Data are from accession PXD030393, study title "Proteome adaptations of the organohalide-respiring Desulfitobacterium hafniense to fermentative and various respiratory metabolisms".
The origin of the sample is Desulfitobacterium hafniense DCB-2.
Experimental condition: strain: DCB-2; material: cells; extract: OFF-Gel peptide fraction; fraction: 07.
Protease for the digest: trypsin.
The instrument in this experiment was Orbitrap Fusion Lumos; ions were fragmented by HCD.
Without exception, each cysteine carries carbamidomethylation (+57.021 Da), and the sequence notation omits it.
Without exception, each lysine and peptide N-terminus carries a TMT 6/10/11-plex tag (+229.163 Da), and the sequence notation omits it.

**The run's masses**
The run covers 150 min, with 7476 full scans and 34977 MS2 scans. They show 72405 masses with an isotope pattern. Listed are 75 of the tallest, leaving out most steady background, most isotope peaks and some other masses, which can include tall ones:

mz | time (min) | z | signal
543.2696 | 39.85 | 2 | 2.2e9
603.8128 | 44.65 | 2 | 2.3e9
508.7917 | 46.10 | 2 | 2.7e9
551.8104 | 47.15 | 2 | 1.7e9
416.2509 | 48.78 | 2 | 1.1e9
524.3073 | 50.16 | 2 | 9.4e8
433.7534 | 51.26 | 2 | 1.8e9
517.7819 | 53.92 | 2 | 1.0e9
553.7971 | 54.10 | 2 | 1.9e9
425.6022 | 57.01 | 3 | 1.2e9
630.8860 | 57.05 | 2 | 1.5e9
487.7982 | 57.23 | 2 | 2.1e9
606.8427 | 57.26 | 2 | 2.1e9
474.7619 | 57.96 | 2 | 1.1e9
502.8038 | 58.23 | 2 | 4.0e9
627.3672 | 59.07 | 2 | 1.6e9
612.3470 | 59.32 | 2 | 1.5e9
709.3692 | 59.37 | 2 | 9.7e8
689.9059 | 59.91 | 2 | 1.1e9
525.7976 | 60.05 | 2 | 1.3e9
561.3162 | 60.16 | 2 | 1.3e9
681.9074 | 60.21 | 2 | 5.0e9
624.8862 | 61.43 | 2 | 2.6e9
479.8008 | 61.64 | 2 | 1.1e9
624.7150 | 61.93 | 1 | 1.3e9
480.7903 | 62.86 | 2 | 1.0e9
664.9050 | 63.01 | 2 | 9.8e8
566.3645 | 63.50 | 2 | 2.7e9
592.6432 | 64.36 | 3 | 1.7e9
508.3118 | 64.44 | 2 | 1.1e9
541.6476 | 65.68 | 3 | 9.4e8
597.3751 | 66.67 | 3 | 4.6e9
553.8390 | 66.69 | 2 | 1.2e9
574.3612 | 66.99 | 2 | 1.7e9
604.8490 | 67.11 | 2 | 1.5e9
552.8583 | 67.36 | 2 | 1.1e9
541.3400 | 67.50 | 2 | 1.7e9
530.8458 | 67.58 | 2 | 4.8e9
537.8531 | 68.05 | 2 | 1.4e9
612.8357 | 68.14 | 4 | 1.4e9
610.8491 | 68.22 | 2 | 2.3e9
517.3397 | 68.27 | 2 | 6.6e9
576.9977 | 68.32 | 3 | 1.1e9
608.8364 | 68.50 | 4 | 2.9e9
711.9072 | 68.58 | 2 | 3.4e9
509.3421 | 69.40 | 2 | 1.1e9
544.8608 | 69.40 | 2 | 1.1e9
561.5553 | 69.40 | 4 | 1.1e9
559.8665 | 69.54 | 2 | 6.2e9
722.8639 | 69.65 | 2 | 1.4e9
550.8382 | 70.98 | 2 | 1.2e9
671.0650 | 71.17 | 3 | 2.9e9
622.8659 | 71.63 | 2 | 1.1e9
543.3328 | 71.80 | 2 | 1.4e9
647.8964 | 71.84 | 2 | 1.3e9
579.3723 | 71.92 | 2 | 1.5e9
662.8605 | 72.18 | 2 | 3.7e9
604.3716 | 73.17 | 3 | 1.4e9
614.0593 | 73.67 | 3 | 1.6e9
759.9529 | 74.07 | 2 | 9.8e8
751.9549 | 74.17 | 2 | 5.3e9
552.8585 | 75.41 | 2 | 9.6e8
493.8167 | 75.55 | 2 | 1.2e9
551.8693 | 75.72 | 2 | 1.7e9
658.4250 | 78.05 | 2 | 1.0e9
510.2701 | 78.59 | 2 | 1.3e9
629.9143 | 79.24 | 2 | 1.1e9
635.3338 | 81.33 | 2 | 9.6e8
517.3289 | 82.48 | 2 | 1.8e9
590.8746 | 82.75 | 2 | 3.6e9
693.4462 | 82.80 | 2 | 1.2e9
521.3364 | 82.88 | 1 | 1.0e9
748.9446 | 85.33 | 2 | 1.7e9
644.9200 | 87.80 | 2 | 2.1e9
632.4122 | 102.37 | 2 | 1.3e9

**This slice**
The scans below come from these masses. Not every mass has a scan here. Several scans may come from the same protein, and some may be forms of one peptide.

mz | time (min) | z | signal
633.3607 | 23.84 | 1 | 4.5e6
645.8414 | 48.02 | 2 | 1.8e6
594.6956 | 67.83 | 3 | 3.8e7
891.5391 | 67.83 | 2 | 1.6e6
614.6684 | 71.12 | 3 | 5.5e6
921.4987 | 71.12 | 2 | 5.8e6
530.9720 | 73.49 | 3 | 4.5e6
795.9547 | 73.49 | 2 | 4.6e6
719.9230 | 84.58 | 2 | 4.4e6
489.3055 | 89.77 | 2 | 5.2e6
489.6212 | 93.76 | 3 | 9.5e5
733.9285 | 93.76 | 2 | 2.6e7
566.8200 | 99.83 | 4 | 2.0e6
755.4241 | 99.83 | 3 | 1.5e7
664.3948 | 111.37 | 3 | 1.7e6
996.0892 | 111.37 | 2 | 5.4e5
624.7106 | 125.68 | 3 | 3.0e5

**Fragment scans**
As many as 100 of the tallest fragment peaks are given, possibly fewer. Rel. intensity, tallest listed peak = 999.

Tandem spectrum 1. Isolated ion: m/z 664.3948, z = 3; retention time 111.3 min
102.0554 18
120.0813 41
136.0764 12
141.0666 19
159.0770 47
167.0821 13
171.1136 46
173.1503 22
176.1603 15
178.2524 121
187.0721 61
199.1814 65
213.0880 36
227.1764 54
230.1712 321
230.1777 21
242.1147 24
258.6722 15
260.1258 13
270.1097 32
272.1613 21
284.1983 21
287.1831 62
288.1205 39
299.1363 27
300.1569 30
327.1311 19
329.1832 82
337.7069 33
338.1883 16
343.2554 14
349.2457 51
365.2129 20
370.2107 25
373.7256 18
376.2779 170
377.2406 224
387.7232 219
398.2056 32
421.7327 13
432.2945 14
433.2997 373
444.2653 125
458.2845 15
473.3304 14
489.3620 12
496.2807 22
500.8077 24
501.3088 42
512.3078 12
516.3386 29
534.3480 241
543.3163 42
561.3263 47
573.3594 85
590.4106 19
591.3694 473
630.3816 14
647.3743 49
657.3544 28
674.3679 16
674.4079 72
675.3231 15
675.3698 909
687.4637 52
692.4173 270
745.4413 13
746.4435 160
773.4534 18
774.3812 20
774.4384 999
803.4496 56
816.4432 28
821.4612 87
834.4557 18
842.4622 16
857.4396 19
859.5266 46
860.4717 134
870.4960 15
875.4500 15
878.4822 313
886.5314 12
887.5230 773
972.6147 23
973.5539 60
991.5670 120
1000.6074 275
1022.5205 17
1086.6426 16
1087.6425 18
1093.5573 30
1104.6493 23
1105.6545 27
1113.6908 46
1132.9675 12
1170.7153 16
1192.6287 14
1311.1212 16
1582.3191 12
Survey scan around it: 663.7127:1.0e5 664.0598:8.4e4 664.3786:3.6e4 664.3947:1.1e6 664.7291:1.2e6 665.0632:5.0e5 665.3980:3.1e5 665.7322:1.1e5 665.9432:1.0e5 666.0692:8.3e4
Peptide call: FPSNVLLLGETGTGK (0.99)
Protein: Sigma54 specific transcriptional regulator, Fis family (Dhaf_1014, B8FYI7)
Peak assignments: immonium E = 102.0554; immonium F = 120.0813; int(TG-H2O) = 141.0666; int(TG) = 159.0770; int(LG) = 171.1136; int(GE) = 187.0721; int(LL-CO) = 199.1814; int(LL) = 227.1764; cleaved tag = 230.1712; int(TGT-H2O) = 242.1147; y3-H2O++ = 258.6722; int(TGT) = 260.1258; int(GET-H2O) = 270.1097; int(LLG) = 284.1983; y4-H2O++ = 287.1831; int(GET) = 288.1205; int(PSN) = 299.1363; int(LGE) = 300.1569; y5-H2O++ = 337.7069; a1 = 349.2457; y1 = 376.2779; b1 = 377.2406; int(PSNV) = 398.2056; y2 = 433.2997; y3-H2O = 516.3386; y3 = 534.3480; b3-H2O = 543.3163; b3 = 561.3263; y4-H2O = 573.3594; y4 = 591.3694; a4 = 647.3743; b4-H2O = 657.3544; y5-H2O = 674.4079; b4 = 675.3698; y5 = 692.4173; a5 = 746.4435; b5 = 774.4384; y6-H2O = 803.4496; y6 = 821.4612; a6 = 859.5266; y7-H2O = 860.4717; b6-NH3 = 870.4960; y7 = 878.4822; b6 = 887.5230; a7 = 972.6147; y8-H2O = 973.5539; y8 = 991.5670; b7 = 1000.6074; y9-H2O = 1086.6426; y9-H2O isotope = 1087.6425; y9 = 1104.6493; y9 isotope = 1105.6545; b8 = 1113.6908; b9 = 1170.7153

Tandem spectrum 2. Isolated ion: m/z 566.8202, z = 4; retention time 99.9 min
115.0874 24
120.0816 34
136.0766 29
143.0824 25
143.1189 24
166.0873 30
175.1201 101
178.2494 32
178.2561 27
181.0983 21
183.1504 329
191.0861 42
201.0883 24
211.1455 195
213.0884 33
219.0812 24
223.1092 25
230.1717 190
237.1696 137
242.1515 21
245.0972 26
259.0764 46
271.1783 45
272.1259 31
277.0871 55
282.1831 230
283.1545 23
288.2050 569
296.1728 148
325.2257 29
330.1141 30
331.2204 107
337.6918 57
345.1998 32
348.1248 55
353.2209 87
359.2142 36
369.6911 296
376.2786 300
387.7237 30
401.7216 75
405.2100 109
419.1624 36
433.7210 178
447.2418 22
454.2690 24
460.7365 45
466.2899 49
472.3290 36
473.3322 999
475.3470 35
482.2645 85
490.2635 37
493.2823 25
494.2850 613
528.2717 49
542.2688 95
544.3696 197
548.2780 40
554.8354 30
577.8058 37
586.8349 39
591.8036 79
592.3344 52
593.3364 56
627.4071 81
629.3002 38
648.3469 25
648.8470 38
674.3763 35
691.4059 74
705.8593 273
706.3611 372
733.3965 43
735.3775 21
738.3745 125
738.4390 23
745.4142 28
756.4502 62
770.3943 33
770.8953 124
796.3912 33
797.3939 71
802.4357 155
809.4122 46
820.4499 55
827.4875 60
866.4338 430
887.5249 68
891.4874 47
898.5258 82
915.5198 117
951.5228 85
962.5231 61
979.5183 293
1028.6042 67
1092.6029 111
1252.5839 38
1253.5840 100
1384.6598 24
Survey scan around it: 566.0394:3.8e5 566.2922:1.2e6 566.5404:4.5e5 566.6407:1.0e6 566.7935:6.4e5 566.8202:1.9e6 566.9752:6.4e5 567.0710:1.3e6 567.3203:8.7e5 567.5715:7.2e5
Peptide call: TYPM(ox)AGLIPIAAEM(ox)APK (0.99)
Protein: Cobyrinate a,c-diamide synthase (cbiA, B8G244)
Peak assignments: int(AA-CO) = 115.0874; immonium Y = 136.0766; int(AA) = 143.0824; int(IP-CO) = 183.1504; int(M(ox)A-CO) = 191.0861; int(AE) = 201.0883; int(IP) = 211.1455; int(M(ox)A) = 219.0812; cleaved tag = 230.1717; y2++ = 237.1696; int(AGL) = 242.1515; int(PM(ox)) = 245.0972; int(EM(ox)-H2O) = 259.0764; int(AAE) = 272.1259; int(EM(ox)) = 277.0871; int(PIA) = 282.1831; int(AEM(ox)-H2O) = 330.1141; b1 = 331.2204; y4-NH3++ = 337.6918; int(AEM(ox)) = 348.1248; int(PIAA) = 353.2209; y1 = 376.2786; y5-H2O++ = 401.7216; int(AAEM(ox)) = 419.1624; a2 = 466.2899; y2 = 473.3322; int(PIAAE) = 482.2645; b2 = 494.2850; y3 = 544.3696; y9-CH4SO++ = 554.8354; y9++ = 586.8349; y4-CH4SO = 627.4071; int(PIAAEM(ox)) = 629.3002; y4-NH3 = 674.3763; y4 = 691.4059; b4 = 738.3745; b5-CH4SO = 745.4142; y5-CH4SO = 756.4502; y5-H2O = 802.4357; b5 = 809.4122; y5 = 820.4499; y6-CH4SO = 827.4875; b6 = 866.4338; y6 = 891.4874; y7-CH4SO = 898.5258; b7-CH4SO = 915.5198; a7 = 951.5228; y7 = 962.5231; b7 = 979.5183; b8-CH4SO = 1028.6042; b8 = 1092.6029

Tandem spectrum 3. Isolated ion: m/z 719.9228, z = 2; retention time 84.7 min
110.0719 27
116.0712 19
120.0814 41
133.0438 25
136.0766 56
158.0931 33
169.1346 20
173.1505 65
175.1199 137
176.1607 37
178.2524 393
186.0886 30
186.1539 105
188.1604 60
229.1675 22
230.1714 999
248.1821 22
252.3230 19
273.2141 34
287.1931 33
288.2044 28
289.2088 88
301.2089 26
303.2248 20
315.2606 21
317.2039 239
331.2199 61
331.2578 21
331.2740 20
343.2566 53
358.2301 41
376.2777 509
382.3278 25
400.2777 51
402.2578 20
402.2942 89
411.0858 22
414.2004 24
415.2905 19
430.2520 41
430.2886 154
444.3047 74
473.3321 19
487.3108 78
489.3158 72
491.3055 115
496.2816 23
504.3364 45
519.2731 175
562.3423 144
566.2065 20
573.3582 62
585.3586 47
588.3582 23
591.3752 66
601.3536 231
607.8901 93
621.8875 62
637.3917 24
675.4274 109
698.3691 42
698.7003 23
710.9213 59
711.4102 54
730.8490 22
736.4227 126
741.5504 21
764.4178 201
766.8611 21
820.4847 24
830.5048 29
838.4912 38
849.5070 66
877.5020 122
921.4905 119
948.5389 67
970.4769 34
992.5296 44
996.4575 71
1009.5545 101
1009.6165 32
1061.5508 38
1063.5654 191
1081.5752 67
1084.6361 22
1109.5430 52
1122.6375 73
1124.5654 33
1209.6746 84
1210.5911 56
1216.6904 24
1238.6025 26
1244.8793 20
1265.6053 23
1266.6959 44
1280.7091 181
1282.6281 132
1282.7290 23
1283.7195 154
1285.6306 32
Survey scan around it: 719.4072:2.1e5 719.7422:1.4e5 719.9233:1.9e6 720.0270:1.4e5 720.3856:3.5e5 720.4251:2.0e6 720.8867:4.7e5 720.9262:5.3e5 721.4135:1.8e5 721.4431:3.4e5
Peptide call: SLGNYLADK (0.99)
Protein: Sigma54 specific transcriptional regulator, Fis family (Dhaf_1014, B8FYI7)
Peak assignments: immonium Y = 136.0766; cleaved tag = 230.1714; a1 = 289.2088; b1 = 317.2039; y1 = 376.2777; a2 = 402.2942; b2 = 430.2886; b3 = 487.3108; y2 = 491.3055; y7-H2O++ = 496.2816; y3 = 562.3423; a4 = 573.3582; b4 = 601.3536; y4 = 675.4274; p-H2O++ = 710.9213; p-NH3++ = 711.4102; a5 = 736.4227; b5 = 764.4178; y5-H2O = 820.4847; y5 = 838.4912; a6 = 849.5070; b6 = 877.5020; b7 = 948.5389; y7-NH3 = 992.5296; y7 = 1009.5545; b8 = 1063.5654; y8 = 1122.6375

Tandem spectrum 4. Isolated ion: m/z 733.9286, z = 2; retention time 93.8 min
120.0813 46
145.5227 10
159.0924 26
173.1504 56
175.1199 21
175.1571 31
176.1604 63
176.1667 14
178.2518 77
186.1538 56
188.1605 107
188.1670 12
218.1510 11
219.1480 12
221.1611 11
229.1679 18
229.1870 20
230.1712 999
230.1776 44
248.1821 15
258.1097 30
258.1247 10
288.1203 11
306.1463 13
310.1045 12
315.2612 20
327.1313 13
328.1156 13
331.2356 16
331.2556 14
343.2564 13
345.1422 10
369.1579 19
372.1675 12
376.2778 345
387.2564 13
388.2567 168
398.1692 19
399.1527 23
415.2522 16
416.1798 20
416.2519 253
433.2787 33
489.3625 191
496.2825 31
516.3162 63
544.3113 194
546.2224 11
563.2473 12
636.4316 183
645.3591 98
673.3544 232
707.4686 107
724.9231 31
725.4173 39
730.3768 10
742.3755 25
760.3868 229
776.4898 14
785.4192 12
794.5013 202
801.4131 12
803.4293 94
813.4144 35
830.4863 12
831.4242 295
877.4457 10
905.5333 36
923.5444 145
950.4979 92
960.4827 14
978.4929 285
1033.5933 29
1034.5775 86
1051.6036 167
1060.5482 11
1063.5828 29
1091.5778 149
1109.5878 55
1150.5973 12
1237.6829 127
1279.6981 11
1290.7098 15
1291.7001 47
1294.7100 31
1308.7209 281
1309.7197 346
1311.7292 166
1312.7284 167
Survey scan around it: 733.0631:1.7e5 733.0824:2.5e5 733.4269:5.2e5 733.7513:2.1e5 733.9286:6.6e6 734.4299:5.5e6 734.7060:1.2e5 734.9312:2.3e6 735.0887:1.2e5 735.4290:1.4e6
Peptide call: WQESAFLK (0.99)
Protein: Glycosyl transferase family 2 (Dhaf_4188, B8FTV3)
Peak assignments: immonium F = 120.0813; immonium W = 159.0924; cleaved tag = 230.1712; int(QE) = 258.1097; int(ESA) = 288.1203; int(SAF) = 306.1463; int(QES-H2O) = 327.1313; int(QES) = 345.1422; y1 = 376.2778; a1 = 388.2567; int(QESA) = 416.1798; b1 = 416.2519; y2 = 489.3625; a2 = 516.3162; b2 = 544.3113; y3 = 636.4316; a3 = 645.3591; b3 = 673.3544; y4 = 707.4686; p-H2O++ = 724.9231; p-NH3++ = 725.4173; b4-H2O = 742.3755; b4 = 760.3868; y5-H2O = 776.4898; y5 = 794.5013; a5 = 803.4293; b5-H2O = 813.4144; b5 = 831.4242; y6-H2O = 905.5333; y6 = 923.5444; a6 = 950.4979; b6-H2O = 960.4827; b6 = 978.4929; y7-H2O = 1033.5933; y7-NH3 = 1034.5775; y7 = 1051.6036; a7 = 1063.5828; b7 = 1091.5778

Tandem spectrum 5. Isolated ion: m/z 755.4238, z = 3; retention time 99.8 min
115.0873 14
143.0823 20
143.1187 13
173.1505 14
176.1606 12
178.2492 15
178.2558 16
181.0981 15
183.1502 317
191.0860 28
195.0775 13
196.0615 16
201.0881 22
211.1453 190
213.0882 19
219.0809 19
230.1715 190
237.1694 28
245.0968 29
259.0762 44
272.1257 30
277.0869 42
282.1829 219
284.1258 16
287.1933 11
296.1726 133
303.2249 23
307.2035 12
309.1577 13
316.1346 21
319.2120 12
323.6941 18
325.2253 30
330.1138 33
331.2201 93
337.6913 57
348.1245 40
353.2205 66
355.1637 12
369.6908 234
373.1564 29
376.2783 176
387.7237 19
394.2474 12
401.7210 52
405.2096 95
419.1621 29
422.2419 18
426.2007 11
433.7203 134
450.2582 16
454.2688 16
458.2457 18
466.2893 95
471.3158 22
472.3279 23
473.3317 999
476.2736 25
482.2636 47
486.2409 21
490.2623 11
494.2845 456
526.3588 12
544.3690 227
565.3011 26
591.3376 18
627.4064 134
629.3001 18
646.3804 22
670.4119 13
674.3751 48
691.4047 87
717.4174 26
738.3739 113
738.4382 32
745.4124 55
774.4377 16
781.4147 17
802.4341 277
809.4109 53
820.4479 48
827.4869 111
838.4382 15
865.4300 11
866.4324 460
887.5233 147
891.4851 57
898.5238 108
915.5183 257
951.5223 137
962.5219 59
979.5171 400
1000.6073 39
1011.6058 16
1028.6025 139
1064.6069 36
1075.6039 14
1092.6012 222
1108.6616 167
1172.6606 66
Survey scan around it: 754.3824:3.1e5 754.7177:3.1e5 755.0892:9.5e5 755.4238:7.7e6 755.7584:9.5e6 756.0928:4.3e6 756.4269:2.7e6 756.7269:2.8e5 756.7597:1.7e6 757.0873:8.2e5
The same neutral mass as scan 2, in a different charge state and at about the same time. Shared peaks include that scan's y1, y2, y2++, y3, y4, y5, y6 and y7.
Peptide call: TYPM(ox)AGLIPIAAEM(ox)APK (0.99)
Protein: Cobyrinate a,c-diamide synthase (cbiA, B8G244)
Peak assignments: int(AA-CO) = 115.0873; int(AA) = 143.0823; int(IP-CO) = 183.1502; int(M(ox)A-CO) = 191.0860; int(AE) = 201.0881; int(IP) = 211.1453; int(M(ox)A) = 219.0809; cleaved tag = 230.1715; y2++ = 237.1694; int(PM(ox)) = 245.0968; int(EM(ox)-H2O) = 259.0762; int(AAE) = 272.1257; int(EM(ox)) = 277.0869; int(PIA) = 282.1829; a1 = 303.2249; int(PM(ox)A) = 316.1346; int(AEM(ox)-H2O) = 330.1138; b1 = 331.2201; y4-NH3++ = 337.6913; int(AEM(ox)) = 348.1245; int(PIAA) = 353.2205; int(PM(ox)AG) = 373.1564; y1 = 376.2783; y5-H2O++ = 401.7210; int(AAEM(ox)) = 419.1621; a2 = 466.2893; y2 = 473.3317; b2-H2O = 476.2736; int(PIAAE) = 482.2636; int(PM(ox)AGL) = 486.2409; b2 = 494.2845; y3-H2O = 526.3588; y3 = 544.3690; b3 = 591.3376; y4-CH4SO = 627.4064; int(PIAAEM(ox)) = 629.3001; y4-NH3 = 674.3751; y4 = 691.4047; b4 = 738.3739; b5-CH4SO = 745.4124; a5 = 781.4147; y5-H2O = 802.4341; b5 = 809.4109; y5 = 820.4479; y6-CH4SO = 827.4869; a6 = 838.4382; b6 = 866.4324; y6 = 891.4851; y7-CH4SO = 898.5238; b7-CH4SO = 915.5183; a7 = 951.5223; y7 = 962.5219; b7 = 979.5171; y8-CH4SO = 1011.6058; b8-CH4SO = 1028.6025; a8 = 1064.6069; y8 = 1075.6039; b8 = 1092.6012; y9-CH4SO = 1108.6616; y9 = 1172.6606

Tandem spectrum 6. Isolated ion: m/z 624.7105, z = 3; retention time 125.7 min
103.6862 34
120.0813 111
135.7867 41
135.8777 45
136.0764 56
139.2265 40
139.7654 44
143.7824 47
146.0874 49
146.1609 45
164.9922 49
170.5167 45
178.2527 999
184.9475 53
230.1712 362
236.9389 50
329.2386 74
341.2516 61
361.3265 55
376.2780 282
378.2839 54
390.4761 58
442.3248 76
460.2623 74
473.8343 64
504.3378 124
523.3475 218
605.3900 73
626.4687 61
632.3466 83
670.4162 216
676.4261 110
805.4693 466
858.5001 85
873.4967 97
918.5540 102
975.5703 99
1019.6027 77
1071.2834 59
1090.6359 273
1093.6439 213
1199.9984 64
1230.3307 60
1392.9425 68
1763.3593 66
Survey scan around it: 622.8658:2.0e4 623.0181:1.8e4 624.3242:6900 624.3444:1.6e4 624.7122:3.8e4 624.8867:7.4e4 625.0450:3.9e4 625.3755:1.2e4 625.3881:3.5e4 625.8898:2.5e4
Peptide call: VIYAELGNLFFK (0.99)
Protein: Glycosyl transferase family 2 (Dhaf_4188, B8FTV3)
Peak assignments: immonium F = 120.0813; immonium Y = 136.0764; cleaved tag = 230.1712; b1 = 329.2386; y1 = 376.2780; b2 = 442.3248; y2 = 523.3475; b3 = 605.3900; y3 = 670.4162; b4 = 676.4261; b5 = 805.4693; b6 = 918.5540; b7 = 975.5703

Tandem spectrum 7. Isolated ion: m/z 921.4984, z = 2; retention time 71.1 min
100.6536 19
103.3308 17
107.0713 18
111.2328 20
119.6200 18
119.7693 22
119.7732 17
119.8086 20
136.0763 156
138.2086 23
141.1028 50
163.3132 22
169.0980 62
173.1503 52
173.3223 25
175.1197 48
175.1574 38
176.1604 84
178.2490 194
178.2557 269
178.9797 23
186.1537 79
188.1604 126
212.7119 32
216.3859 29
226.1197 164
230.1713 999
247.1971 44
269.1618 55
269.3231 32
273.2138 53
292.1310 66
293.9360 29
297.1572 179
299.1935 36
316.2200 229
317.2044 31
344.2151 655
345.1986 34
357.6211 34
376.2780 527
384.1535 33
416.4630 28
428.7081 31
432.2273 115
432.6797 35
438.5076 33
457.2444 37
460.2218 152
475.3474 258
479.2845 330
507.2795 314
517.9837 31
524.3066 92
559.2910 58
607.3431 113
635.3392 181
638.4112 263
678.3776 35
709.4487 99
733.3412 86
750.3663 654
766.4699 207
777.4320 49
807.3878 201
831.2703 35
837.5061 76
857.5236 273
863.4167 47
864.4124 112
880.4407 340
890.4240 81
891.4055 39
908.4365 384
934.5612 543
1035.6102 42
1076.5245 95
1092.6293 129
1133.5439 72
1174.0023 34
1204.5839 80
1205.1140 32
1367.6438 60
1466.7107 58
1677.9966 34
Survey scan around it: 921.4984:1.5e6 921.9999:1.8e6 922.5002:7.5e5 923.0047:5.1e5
Peptide call: NYQDGTPAGAYVK (0.99)
Protein: Nitroreductase (Dhaf_1183, B8G126)
Peak assignments: immonium Y = 136.0763; int(PA-CO) = 141.1028; int(PA) = 169.0980; int(PAG) = 226.1197; cleaved tag = 230.1713; int(YQ) = 292.1310; int(PAGA) = 297.1572; a1 = 316.2200; b1 = 344.2151; y1 = 376.2780; int(PAGAY) = 460.2218; y2 = 475.3474; a2 = 479.2845; b2 = 507.2795; int(PAGAYV) = 559.2910; a3 = 607.3431; b3 = 635.3392; y3 = 638.4112; y4 = 709.4487; b4-NH3 = 733.3412; b4 = 750.3663; y5 = 766.4699; b5 = 807.3878; y6 = 837.5061; a6 = 880.4407; b6-H2O = 890.4240; b6-NH3 = 891.4055; b6 = 908.4365; y7 = 934.5612; y8 = 1035.6102; b8 = 1076.5245; y9 = 1092.6293; b9 = 1133.5439; b10 = 1204.5839; b11 = 1367.6438; b12 = 1466.7107

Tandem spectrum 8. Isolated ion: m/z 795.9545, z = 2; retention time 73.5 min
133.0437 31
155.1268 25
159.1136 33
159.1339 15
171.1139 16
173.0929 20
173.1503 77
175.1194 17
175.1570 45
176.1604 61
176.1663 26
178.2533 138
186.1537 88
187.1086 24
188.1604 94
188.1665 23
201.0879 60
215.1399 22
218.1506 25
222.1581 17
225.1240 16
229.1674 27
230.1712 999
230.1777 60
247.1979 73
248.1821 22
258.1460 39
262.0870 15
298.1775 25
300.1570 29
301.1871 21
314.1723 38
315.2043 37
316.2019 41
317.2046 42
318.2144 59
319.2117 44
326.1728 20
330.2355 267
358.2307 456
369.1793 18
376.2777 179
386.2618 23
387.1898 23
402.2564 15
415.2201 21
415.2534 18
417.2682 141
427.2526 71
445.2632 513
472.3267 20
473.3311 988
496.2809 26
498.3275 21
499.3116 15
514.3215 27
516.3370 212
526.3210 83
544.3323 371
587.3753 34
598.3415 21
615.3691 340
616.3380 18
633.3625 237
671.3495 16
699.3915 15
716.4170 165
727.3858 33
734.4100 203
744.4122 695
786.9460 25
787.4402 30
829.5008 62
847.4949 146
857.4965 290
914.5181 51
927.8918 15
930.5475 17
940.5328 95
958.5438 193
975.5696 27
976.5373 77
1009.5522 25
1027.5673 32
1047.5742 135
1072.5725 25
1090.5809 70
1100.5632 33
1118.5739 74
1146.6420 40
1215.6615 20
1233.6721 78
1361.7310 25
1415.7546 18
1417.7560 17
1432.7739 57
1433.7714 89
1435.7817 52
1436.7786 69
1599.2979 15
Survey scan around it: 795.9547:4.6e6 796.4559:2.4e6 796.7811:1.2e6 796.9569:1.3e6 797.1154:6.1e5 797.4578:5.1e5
Peptide call: QSVAELTCPK (0.99)
Protein: Cobyrinate a,c-diamide synthase (cbiA, B8G244)
Peak assignments: immonium C(cam) = 133.0437; int(SV-CO) = 159.1136; int(VA) = 171.1139; int(AE-CO) = 173.0929; int(SV) = 187.1086; int(AE) = 201.0879; int(LT) = 215.1399; cleaved tag = 230.1712; int(SVA) = 258.1460; int(TC) = 262.0870; int(VAE) = 300.1570; int(AEL) = 314.1723; a1 = 330.2355; b1 = 358.2307; y1 = 376.2777; int(SVAE) = 387.1898; int(AELT) = 415.2201; a2 = 417.2682; b2-H2O = 427.2526; b2 = 445.2632; y2 = 473.3311; a3 = 516.3370; b3-H2O = 526.3210; b3 = 544.3323; a4 = 587.3753; b4-NH3 = 598.3415; b4 = 615.3691; y3-NH3 = 616.3380; y3 = 633.3625; a5 = 716.4170; b5-NH3 = 727.3858; y4 = 734.4100; b5 = 744.4122; p-H2O++ = 786.9460; p-NH3++ = 787.4402; a6 = 829.5008; y5 = 847.4949; b6 = 857.4965; a7 = 930.5475; b7-H2O = 940.5328; b7 = 958.5438; y6 = 976.5373; y7 = 1047.5742; a8 = 1090.5809; b8-H2O = 1100.5632; b8 = 1118.5739; y8 = 1146.6420; y9-H2O = 1215.6615; y9 = 1233.6721

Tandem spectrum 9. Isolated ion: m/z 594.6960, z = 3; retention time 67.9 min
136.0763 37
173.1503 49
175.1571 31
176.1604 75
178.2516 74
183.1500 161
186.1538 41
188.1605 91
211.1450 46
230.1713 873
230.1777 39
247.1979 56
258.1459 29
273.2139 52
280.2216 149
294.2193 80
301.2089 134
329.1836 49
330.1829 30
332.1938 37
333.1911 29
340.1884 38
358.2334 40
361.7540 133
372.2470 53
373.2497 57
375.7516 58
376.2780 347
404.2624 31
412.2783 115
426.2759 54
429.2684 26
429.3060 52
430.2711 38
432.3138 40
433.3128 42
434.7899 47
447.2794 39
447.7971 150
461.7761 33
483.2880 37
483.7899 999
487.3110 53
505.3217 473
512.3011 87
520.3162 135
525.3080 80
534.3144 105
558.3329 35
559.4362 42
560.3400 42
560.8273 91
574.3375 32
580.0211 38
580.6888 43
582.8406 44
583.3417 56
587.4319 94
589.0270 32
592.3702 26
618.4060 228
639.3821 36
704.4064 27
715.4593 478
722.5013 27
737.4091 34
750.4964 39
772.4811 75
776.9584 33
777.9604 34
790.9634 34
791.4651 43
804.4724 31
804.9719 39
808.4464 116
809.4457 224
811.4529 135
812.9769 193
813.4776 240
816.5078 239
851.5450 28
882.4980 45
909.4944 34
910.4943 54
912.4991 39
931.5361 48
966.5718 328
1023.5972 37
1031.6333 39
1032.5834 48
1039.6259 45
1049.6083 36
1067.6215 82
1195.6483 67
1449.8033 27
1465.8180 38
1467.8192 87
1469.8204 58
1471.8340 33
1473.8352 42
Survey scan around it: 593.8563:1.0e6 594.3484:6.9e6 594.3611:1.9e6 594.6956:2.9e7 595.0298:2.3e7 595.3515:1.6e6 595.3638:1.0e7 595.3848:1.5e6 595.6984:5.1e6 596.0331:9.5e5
Peptide call: KYTDTPIEK (0.99)
Protein: Nitroreductase (Dhaf_1183, B8G126)
Peak assignments: immonium Y = 136.0763; int(PI-CO) = 183.1500; int(PI) = 211.1450; cleaved tag = 230.1713; b1++ = 294.2193; int(PIE) = 340.1884; y4++ = 358.2334; b2++ = 375.7516; y1 = 376.2780; b3++ = 426.2759; b4++ = 483.7899; y2-H2O = 487.3110; y2 = 505.3217; b5-H2O++ = 525.3080; b5++ = 534.3144; a1 = 559.4362; b6++ = 582.8406; b6++ isotope = 583.3417; b1 = 587.4319; y3 = 618.4060; b7++ = 639.3821; y4 = 715.4593; a2 = 722.5013; b2 = 750.4964; y5 = 816.5078; b3 = 851.5450; y6 = 931.5361; b4 = 966.5718; y7 = 1032.5834; a5 = 1039.6259; b5-H2O = 1049.6083; b5 = 1067.6215; y8 = 1195.6483

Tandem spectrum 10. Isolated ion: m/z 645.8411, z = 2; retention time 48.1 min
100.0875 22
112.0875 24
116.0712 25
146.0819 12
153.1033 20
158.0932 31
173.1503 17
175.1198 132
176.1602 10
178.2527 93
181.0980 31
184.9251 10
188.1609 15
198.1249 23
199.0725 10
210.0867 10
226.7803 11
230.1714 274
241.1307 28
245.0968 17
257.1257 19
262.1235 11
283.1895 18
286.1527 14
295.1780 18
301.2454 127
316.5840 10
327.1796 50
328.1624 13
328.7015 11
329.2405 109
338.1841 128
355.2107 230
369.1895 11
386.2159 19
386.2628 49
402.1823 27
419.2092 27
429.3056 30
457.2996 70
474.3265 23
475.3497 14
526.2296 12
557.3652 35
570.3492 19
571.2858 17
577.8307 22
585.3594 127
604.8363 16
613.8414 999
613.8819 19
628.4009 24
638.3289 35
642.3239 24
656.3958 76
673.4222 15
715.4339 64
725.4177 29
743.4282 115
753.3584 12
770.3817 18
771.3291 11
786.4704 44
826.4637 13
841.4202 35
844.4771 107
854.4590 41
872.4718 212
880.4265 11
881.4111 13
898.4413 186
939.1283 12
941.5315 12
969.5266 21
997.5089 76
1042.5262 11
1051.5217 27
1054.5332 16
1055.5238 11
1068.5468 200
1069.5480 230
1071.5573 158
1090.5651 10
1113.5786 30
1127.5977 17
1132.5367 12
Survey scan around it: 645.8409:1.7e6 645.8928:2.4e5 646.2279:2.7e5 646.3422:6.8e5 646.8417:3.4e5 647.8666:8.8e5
Peptide call: VGAQASEPM(ox)R (0.95); alternatively VGAQASEP(ox)MR (0.05)
The site of the modification is ambiguous.
Protein: Glycosyl transferase family 2 (Dhaf_4188, B8FTV3)
Peak assignments under the best match: immonium R-NH3 = 112.0875; y1-NH3 = 158.0932; y1 = 175.1198; cleaved tag = 230.1714; int(GAQ) = 257.1257; a1 = 301.2454; int(GAQA) = 328.1624; b1 = 329.2405; y3-CH4SO = 355.2107; b2 = 386.2628; y3-NH3 = 402.1823; y3 = 419.2092; a3 = 429.3056; b3 = 457.2996; a4 = 557.3652; y5-CH4SO = 571.2858; b4 = 585.3594; p-CH4SO++ = 613.8414; a5 = 628.4009; y6-CH4SO = 642.3239; b5 = 656.3958; a6 = 715.4339; b6-H2O = 725.4177; b6 = 743.4282; y7-CH4SO = 770.3817; y8-CH4SO = 841.4202; a7 = 844.4771; b7-H2O = 854.4590; b7 = 872.4718; y9-CH4SO = 898.4413; a8 = 941.5315; b8 = 969.5266

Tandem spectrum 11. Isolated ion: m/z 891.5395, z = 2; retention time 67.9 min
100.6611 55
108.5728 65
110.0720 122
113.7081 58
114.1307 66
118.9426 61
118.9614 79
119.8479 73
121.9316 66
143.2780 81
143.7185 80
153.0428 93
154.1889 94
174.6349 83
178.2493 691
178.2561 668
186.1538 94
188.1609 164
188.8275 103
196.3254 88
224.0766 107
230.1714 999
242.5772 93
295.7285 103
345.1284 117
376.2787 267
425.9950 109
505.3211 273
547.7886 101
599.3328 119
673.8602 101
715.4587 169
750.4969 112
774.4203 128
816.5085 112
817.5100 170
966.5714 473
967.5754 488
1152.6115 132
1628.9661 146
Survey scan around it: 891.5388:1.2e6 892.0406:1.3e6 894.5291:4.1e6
Same neutral mass as scan 9, in a different charge state and at about the same time. Recurring here: that scan's b2, b4, y1, y2, y4 and y5.
Peptide call: KYTDTPIEK (0.98)
Protein: Nitroreductase (Dhaf_1183, B8G126)
Peak assignments: cleaved tag = 230.1714; y1 = 376.2787; y2 = 505.3211; y4 = 715.4587; b2 = 750.4969; y5 = 816.5085; b4 = 966.5714; b4 isotope = 967.5754

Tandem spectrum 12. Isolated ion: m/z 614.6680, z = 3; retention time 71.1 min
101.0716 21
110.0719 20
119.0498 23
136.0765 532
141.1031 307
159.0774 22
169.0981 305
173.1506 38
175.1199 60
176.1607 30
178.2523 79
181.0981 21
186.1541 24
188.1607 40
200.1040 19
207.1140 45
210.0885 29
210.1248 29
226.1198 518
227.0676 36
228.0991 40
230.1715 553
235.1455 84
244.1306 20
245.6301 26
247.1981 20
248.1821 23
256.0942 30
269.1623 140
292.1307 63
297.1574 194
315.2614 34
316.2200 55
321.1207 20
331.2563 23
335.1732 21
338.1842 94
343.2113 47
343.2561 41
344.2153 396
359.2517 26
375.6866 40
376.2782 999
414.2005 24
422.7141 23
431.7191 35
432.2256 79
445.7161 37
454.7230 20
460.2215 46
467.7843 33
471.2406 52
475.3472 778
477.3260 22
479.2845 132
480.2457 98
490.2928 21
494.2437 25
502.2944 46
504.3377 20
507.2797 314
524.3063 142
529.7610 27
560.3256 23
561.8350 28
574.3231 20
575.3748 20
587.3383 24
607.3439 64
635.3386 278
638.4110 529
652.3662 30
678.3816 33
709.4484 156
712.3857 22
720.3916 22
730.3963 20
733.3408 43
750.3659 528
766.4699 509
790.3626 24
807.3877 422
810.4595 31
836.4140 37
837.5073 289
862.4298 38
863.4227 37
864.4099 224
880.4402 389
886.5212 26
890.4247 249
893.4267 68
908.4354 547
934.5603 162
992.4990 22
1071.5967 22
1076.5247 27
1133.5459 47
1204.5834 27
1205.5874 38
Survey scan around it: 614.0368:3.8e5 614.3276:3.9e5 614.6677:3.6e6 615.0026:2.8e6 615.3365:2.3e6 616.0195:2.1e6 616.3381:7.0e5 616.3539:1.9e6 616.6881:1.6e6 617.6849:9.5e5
The same neutral mass as scan 7, in a different charge state and at about the same time. Recurring here: scan 7's b10, y1, y2, y3, y4, y5, y6 and y7.
Peptide call: NYQDGTPAGAYVK (0.99)
Protein: Nitroreductase (Dhaf_1183, B8G126)
Peak assignments: immonium Q = 101.0716; immonium Y = 136.0765; int(PA-CO) = 141.1031; int(GT) = 159.0774; int(PA) = 169.0981; int(AGA) = 200.1040; int(PAG) = 226.1198; cleaved tag = 230.1715; int(YQ) = 292.1307; int(PAGA) = 297.1574; a1 = 316.2200; b1 = 344.2153; y1-NH3 = 359.2517; y1 = 376.2782; int(PAGAY) = 460.2215; y7++ = 467.7843; y2 = 475.3472; a2 = 479.2845; b2 = 507.2797; a3 = 607.3439; b3 = 635.3386; y3 = 638.4110; y4 = 709.4484; b4-NH3 = 733.3408; b4 = 750.3659; y5 = 766.4699; b5-NH3 = 790.3626; b5 = 807.3877; y6 = 837.5073; a6 = 880.4402; b6-H2O = 890.4247; b6 = 908.4354; y7 = 934.5603; b8 = 1076.5247; b9 = 1133.5459; b10 = 1204.5834; b10 isotope = 1205.5874

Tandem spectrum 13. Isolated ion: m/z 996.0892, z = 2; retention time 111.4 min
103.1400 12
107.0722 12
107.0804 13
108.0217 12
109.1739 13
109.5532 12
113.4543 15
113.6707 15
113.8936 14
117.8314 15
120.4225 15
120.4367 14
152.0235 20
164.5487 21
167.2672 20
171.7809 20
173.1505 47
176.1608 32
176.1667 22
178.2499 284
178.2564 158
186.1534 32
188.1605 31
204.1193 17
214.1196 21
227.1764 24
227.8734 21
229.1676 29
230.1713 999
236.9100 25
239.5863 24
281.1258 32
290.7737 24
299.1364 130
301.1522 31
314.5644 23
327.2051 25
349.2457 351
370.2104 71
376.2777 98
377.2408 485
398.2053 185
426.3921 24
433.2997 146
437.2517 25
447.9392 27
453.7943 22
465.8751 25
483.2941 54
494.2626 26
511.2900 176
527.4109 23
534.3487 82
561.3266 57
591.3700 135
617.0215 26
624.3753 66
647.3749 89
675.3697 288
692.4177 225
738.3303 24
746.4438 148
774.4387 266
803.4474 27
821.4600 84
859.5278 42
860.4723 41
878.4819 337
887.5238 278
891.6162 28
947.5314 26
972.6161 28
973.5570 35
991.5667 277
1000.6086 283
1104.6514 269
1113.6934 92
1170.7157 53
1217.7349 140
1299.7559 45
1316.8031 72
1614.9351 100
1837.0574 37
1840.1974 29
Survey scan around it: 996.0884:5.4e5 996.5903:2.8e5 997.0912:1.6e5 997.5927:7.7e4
The same neutral mass as scan 1, at another charge and at about the same time. Recurring here: scan 1's y2, y3, y4, y5, y6, y7, y8 and y9.
Peptide call: FPSNVLLLGETGTGK (0.99)
Protein: Sigma54 specific transcriptional regulator, Fis family (Dhaf_1014, B8FYI7)
Peak assignments: int(NV) = 214.1196; int(LL) = 227.1764; cleaved tag = 230.1713; int(PSN-H2O) = 281.1258; int(PSN) = 299.1364; int(SNV) = 301.1522; int(NVL) = 327.2051; a1 = 349.2457; y1 = 376.2777; b1 = 377.2408; int(PSNV) = 398.2053; y2 = 433.2997; int(PSNVL) = 511.2900; y3 = 534.3487; b3 = 561.3266; y4 = 591.3700; int(PSNVLL) = 624.3753; a4 = 647.3749; b4 = 675.3697; y5 = 692.4177; a5 = 746.4438; b5 = 774.4387; y6-H2O = 803.4474; y6 = 821.4600; a6 = 859.5278; y7-H2O = 860.4723; y7 = 878.4819; b6 = 887.5238; a7 = 972.6161; y8-H2O = 973.5570; y8 = 991.5667; b7 = 1000.6086; y9 = 1104.6514; b8 = 1113.6934; b9 = 1170.7157; y10 = 1217.7349; b10 = 1299.7559; y11 = 1316.8031; y14 = 1614.9351

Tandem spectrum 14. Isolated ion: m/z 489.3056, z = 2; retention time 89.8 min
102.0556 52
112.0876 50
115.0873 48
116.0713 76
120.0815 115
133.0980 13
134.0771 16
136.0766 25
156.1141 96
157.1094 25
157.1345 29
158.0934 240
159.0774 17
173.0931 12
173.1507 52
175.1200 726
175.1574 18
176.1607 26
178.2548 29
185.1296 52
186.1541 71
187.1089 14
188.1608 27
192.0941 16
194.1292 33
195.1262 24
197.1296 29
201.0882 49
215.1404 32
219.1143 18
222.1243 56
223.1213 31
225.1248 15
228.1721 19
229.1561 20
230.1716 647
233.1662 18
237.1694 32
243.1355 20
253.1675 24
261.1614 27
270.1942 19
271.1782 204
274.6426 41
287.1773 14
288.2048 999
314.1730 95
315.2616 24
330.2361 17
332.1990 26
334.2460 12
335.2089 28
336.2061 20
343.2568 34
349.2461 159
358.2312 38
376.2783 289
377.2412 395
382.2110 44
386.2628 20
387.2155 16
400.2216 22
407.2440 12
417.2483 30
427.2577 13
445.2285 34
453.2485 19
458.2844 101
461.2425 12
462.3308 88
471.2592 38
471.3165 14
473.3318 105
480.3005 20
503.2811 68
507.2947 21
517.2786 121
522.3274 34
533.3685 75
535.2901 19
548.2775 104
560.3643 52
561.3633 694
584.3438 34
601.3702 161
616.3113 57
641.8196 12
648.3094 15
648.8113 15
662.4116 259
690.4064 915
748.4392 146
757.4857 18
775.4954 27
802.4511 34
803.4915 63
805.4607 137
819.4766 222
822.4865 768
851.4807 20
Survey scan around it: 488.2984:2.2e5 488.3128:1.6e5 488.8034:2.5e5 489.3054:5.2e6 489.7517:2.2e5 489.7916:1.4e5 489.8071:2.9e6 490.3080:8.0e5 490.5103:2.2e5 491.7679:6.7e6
Peptide call: no peptide assigned

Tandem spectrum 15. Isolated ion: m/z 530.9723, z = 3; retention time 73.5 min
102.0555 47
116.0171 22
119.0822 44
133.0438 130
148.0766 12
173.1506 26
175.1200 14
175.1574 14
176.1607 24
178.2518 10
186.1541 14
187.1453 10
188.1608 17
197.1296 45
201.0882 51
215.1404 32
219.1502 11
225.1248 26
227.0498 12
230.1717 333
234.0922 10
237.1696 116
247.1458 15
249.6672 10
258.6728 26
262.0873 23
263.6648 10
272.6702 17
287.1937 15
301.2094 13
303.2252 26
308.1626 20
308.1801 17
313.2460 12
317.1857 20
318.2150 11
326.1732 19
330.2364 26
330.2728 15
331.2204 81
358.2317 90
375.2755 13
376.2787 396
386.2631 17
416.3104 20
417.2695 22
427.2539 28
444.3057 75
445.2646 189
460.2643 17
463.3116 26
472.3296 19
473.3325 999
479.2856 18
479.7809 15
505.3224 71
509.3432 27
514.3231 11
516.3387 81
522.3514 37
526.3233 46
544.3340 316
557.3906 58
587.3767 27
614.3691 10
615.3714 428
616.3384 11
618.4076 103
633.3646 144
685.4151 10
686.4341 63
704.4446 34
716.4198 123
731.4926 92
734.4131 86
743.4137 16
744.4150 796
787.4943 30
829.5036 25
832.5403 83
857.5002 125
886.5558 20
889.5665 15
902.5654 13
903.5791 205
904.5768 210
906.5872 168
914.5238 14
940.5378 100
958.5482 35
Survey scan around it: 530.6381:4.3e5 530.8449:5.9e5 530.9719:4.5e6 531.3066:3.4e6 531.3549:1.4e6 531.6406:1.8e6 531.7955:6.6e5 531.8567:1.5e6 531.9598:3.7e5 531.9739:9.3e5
Same neutral mass as scan 8, at another charge and at about the same time. Shared peaks include that scan's b4, b5, b6, b7, y1, y2, y3 and y4.
Peptide call: QSVAELTCPK (0.99)
Protein: Cobyrinate a,c-diamide synthase (cbiA, B8G244)
Peak assignments: immonium E = 102.0555; immonium C(cam) = 133.0438; int(LT-CO) = 187.1453; int(LT-H2O) = 197.1296; int(AE) = 201.0882; int(LT) = 215.1404; cleaved tag = 230.1717; int(TC-CO) = 234.0922; y2++ = 237.1696; int(TC) = 262.0873; y3++ = 317.1857; a1 = 330.2364; b1 = 358.2317; y1 = 376.2787; a2 = 417.2695; b2-H2O = 427.2539; b2 = 445.2646; y2 = 473.3325; a3 = 516.3387; b3-H2O = 526.3233; b3 = 544.3340; a4 = 587.3767; b4 = 615.3714; y3-NH3 = 616.3384; y3 = 633.3646; a5 = 716.4198; y4 = 734.4131; b5 = 744.4150; a6 = 829.5036; b6 = 857.5002; b7-H2O = 940.5378; b7 = 958.5482

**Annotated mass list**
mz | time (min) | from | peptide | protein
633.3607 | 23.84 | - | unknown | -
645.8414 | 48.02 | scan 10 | VGAQASEPM(ox)R (site uncertain) | Glycosyl transferase family 2 (B8FTV3)
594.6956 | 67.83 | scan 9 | KYTDTPIEK | Nitroreductase (B8G126)
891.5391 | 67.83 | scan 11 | KYTDTPIEK | Nitroreductase (B8G126)
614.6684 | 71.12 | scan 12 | NYQDGTPAGAYVK | Nitroreductase (B8G126)
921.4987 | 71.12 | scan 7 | NYQDGTPAGAYVK | Nitroreductase (B8G126)
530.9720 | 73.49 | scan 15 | QSVAELTCPK | cbiA
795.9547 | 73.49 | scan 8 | QSVAELTCPK | cbiA
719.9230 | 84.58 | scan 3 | SLGNYLADK | Sigma54 specific transcriptional regulator, Fis family (B8FYI7)
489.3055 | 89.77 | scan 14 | unknown | -
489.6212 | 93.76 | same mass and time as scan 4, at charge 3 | WQESAFLK | Glycosyl transferase family 2 (B8FTV3)
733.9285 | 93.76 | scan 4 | WQESAFLK | Glycosyl transferase family 2 (B8FTV3)
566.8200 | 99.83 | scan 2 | TYPM(ox)AGLIPIAAEM(ox)APK | cbiA
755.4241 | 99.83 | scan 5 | TYPM(ox)AGLIPIAAEM(ox)APK | cbiA
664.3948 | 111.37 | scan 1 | FPSNVLLLGETGTGK | Sigma54 specific transcriptional regulator, Fis family (B8FYI7)
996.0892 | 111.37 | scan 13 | FPSNVLLLGETGTGK | Sigma54 specific transcriptional regulator, Fis family (B8FYI7)
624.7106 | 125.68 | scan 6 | VIYAELGNLFFK | Glycosyl transferase family 2 (B8FTV3)

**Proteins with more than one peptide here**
- Scans 1, 3 and 13: 2 peptides of Sigma54 specific transcriptional regulator, Fis family (Dhaf_1014, B8FYI7). These scans cover residues 249-257 and 352-366 of its 645 residues.
- Scans 2, 5, 8 and 15: 2 peptides of Cobyrinate a,c-diamide synthase (cbiA, B8G244). These scans cover residues 240-249 and 379-395 of its 488 residues.
- Scans 4, 6 and 10: 3 peptides of Glycosyl transferase family 2 (Dhaf_4188, B8FTV3). These scans cover residues 472-481, 533-544 and 636-643 of its 644 residues.
- Scans 7, 9, 11 and 12: 2 peptides of Nitroreductase (Dhaf_1183, B8G126). These scans cover residues 15-23 and 119-131 of its 175 residues.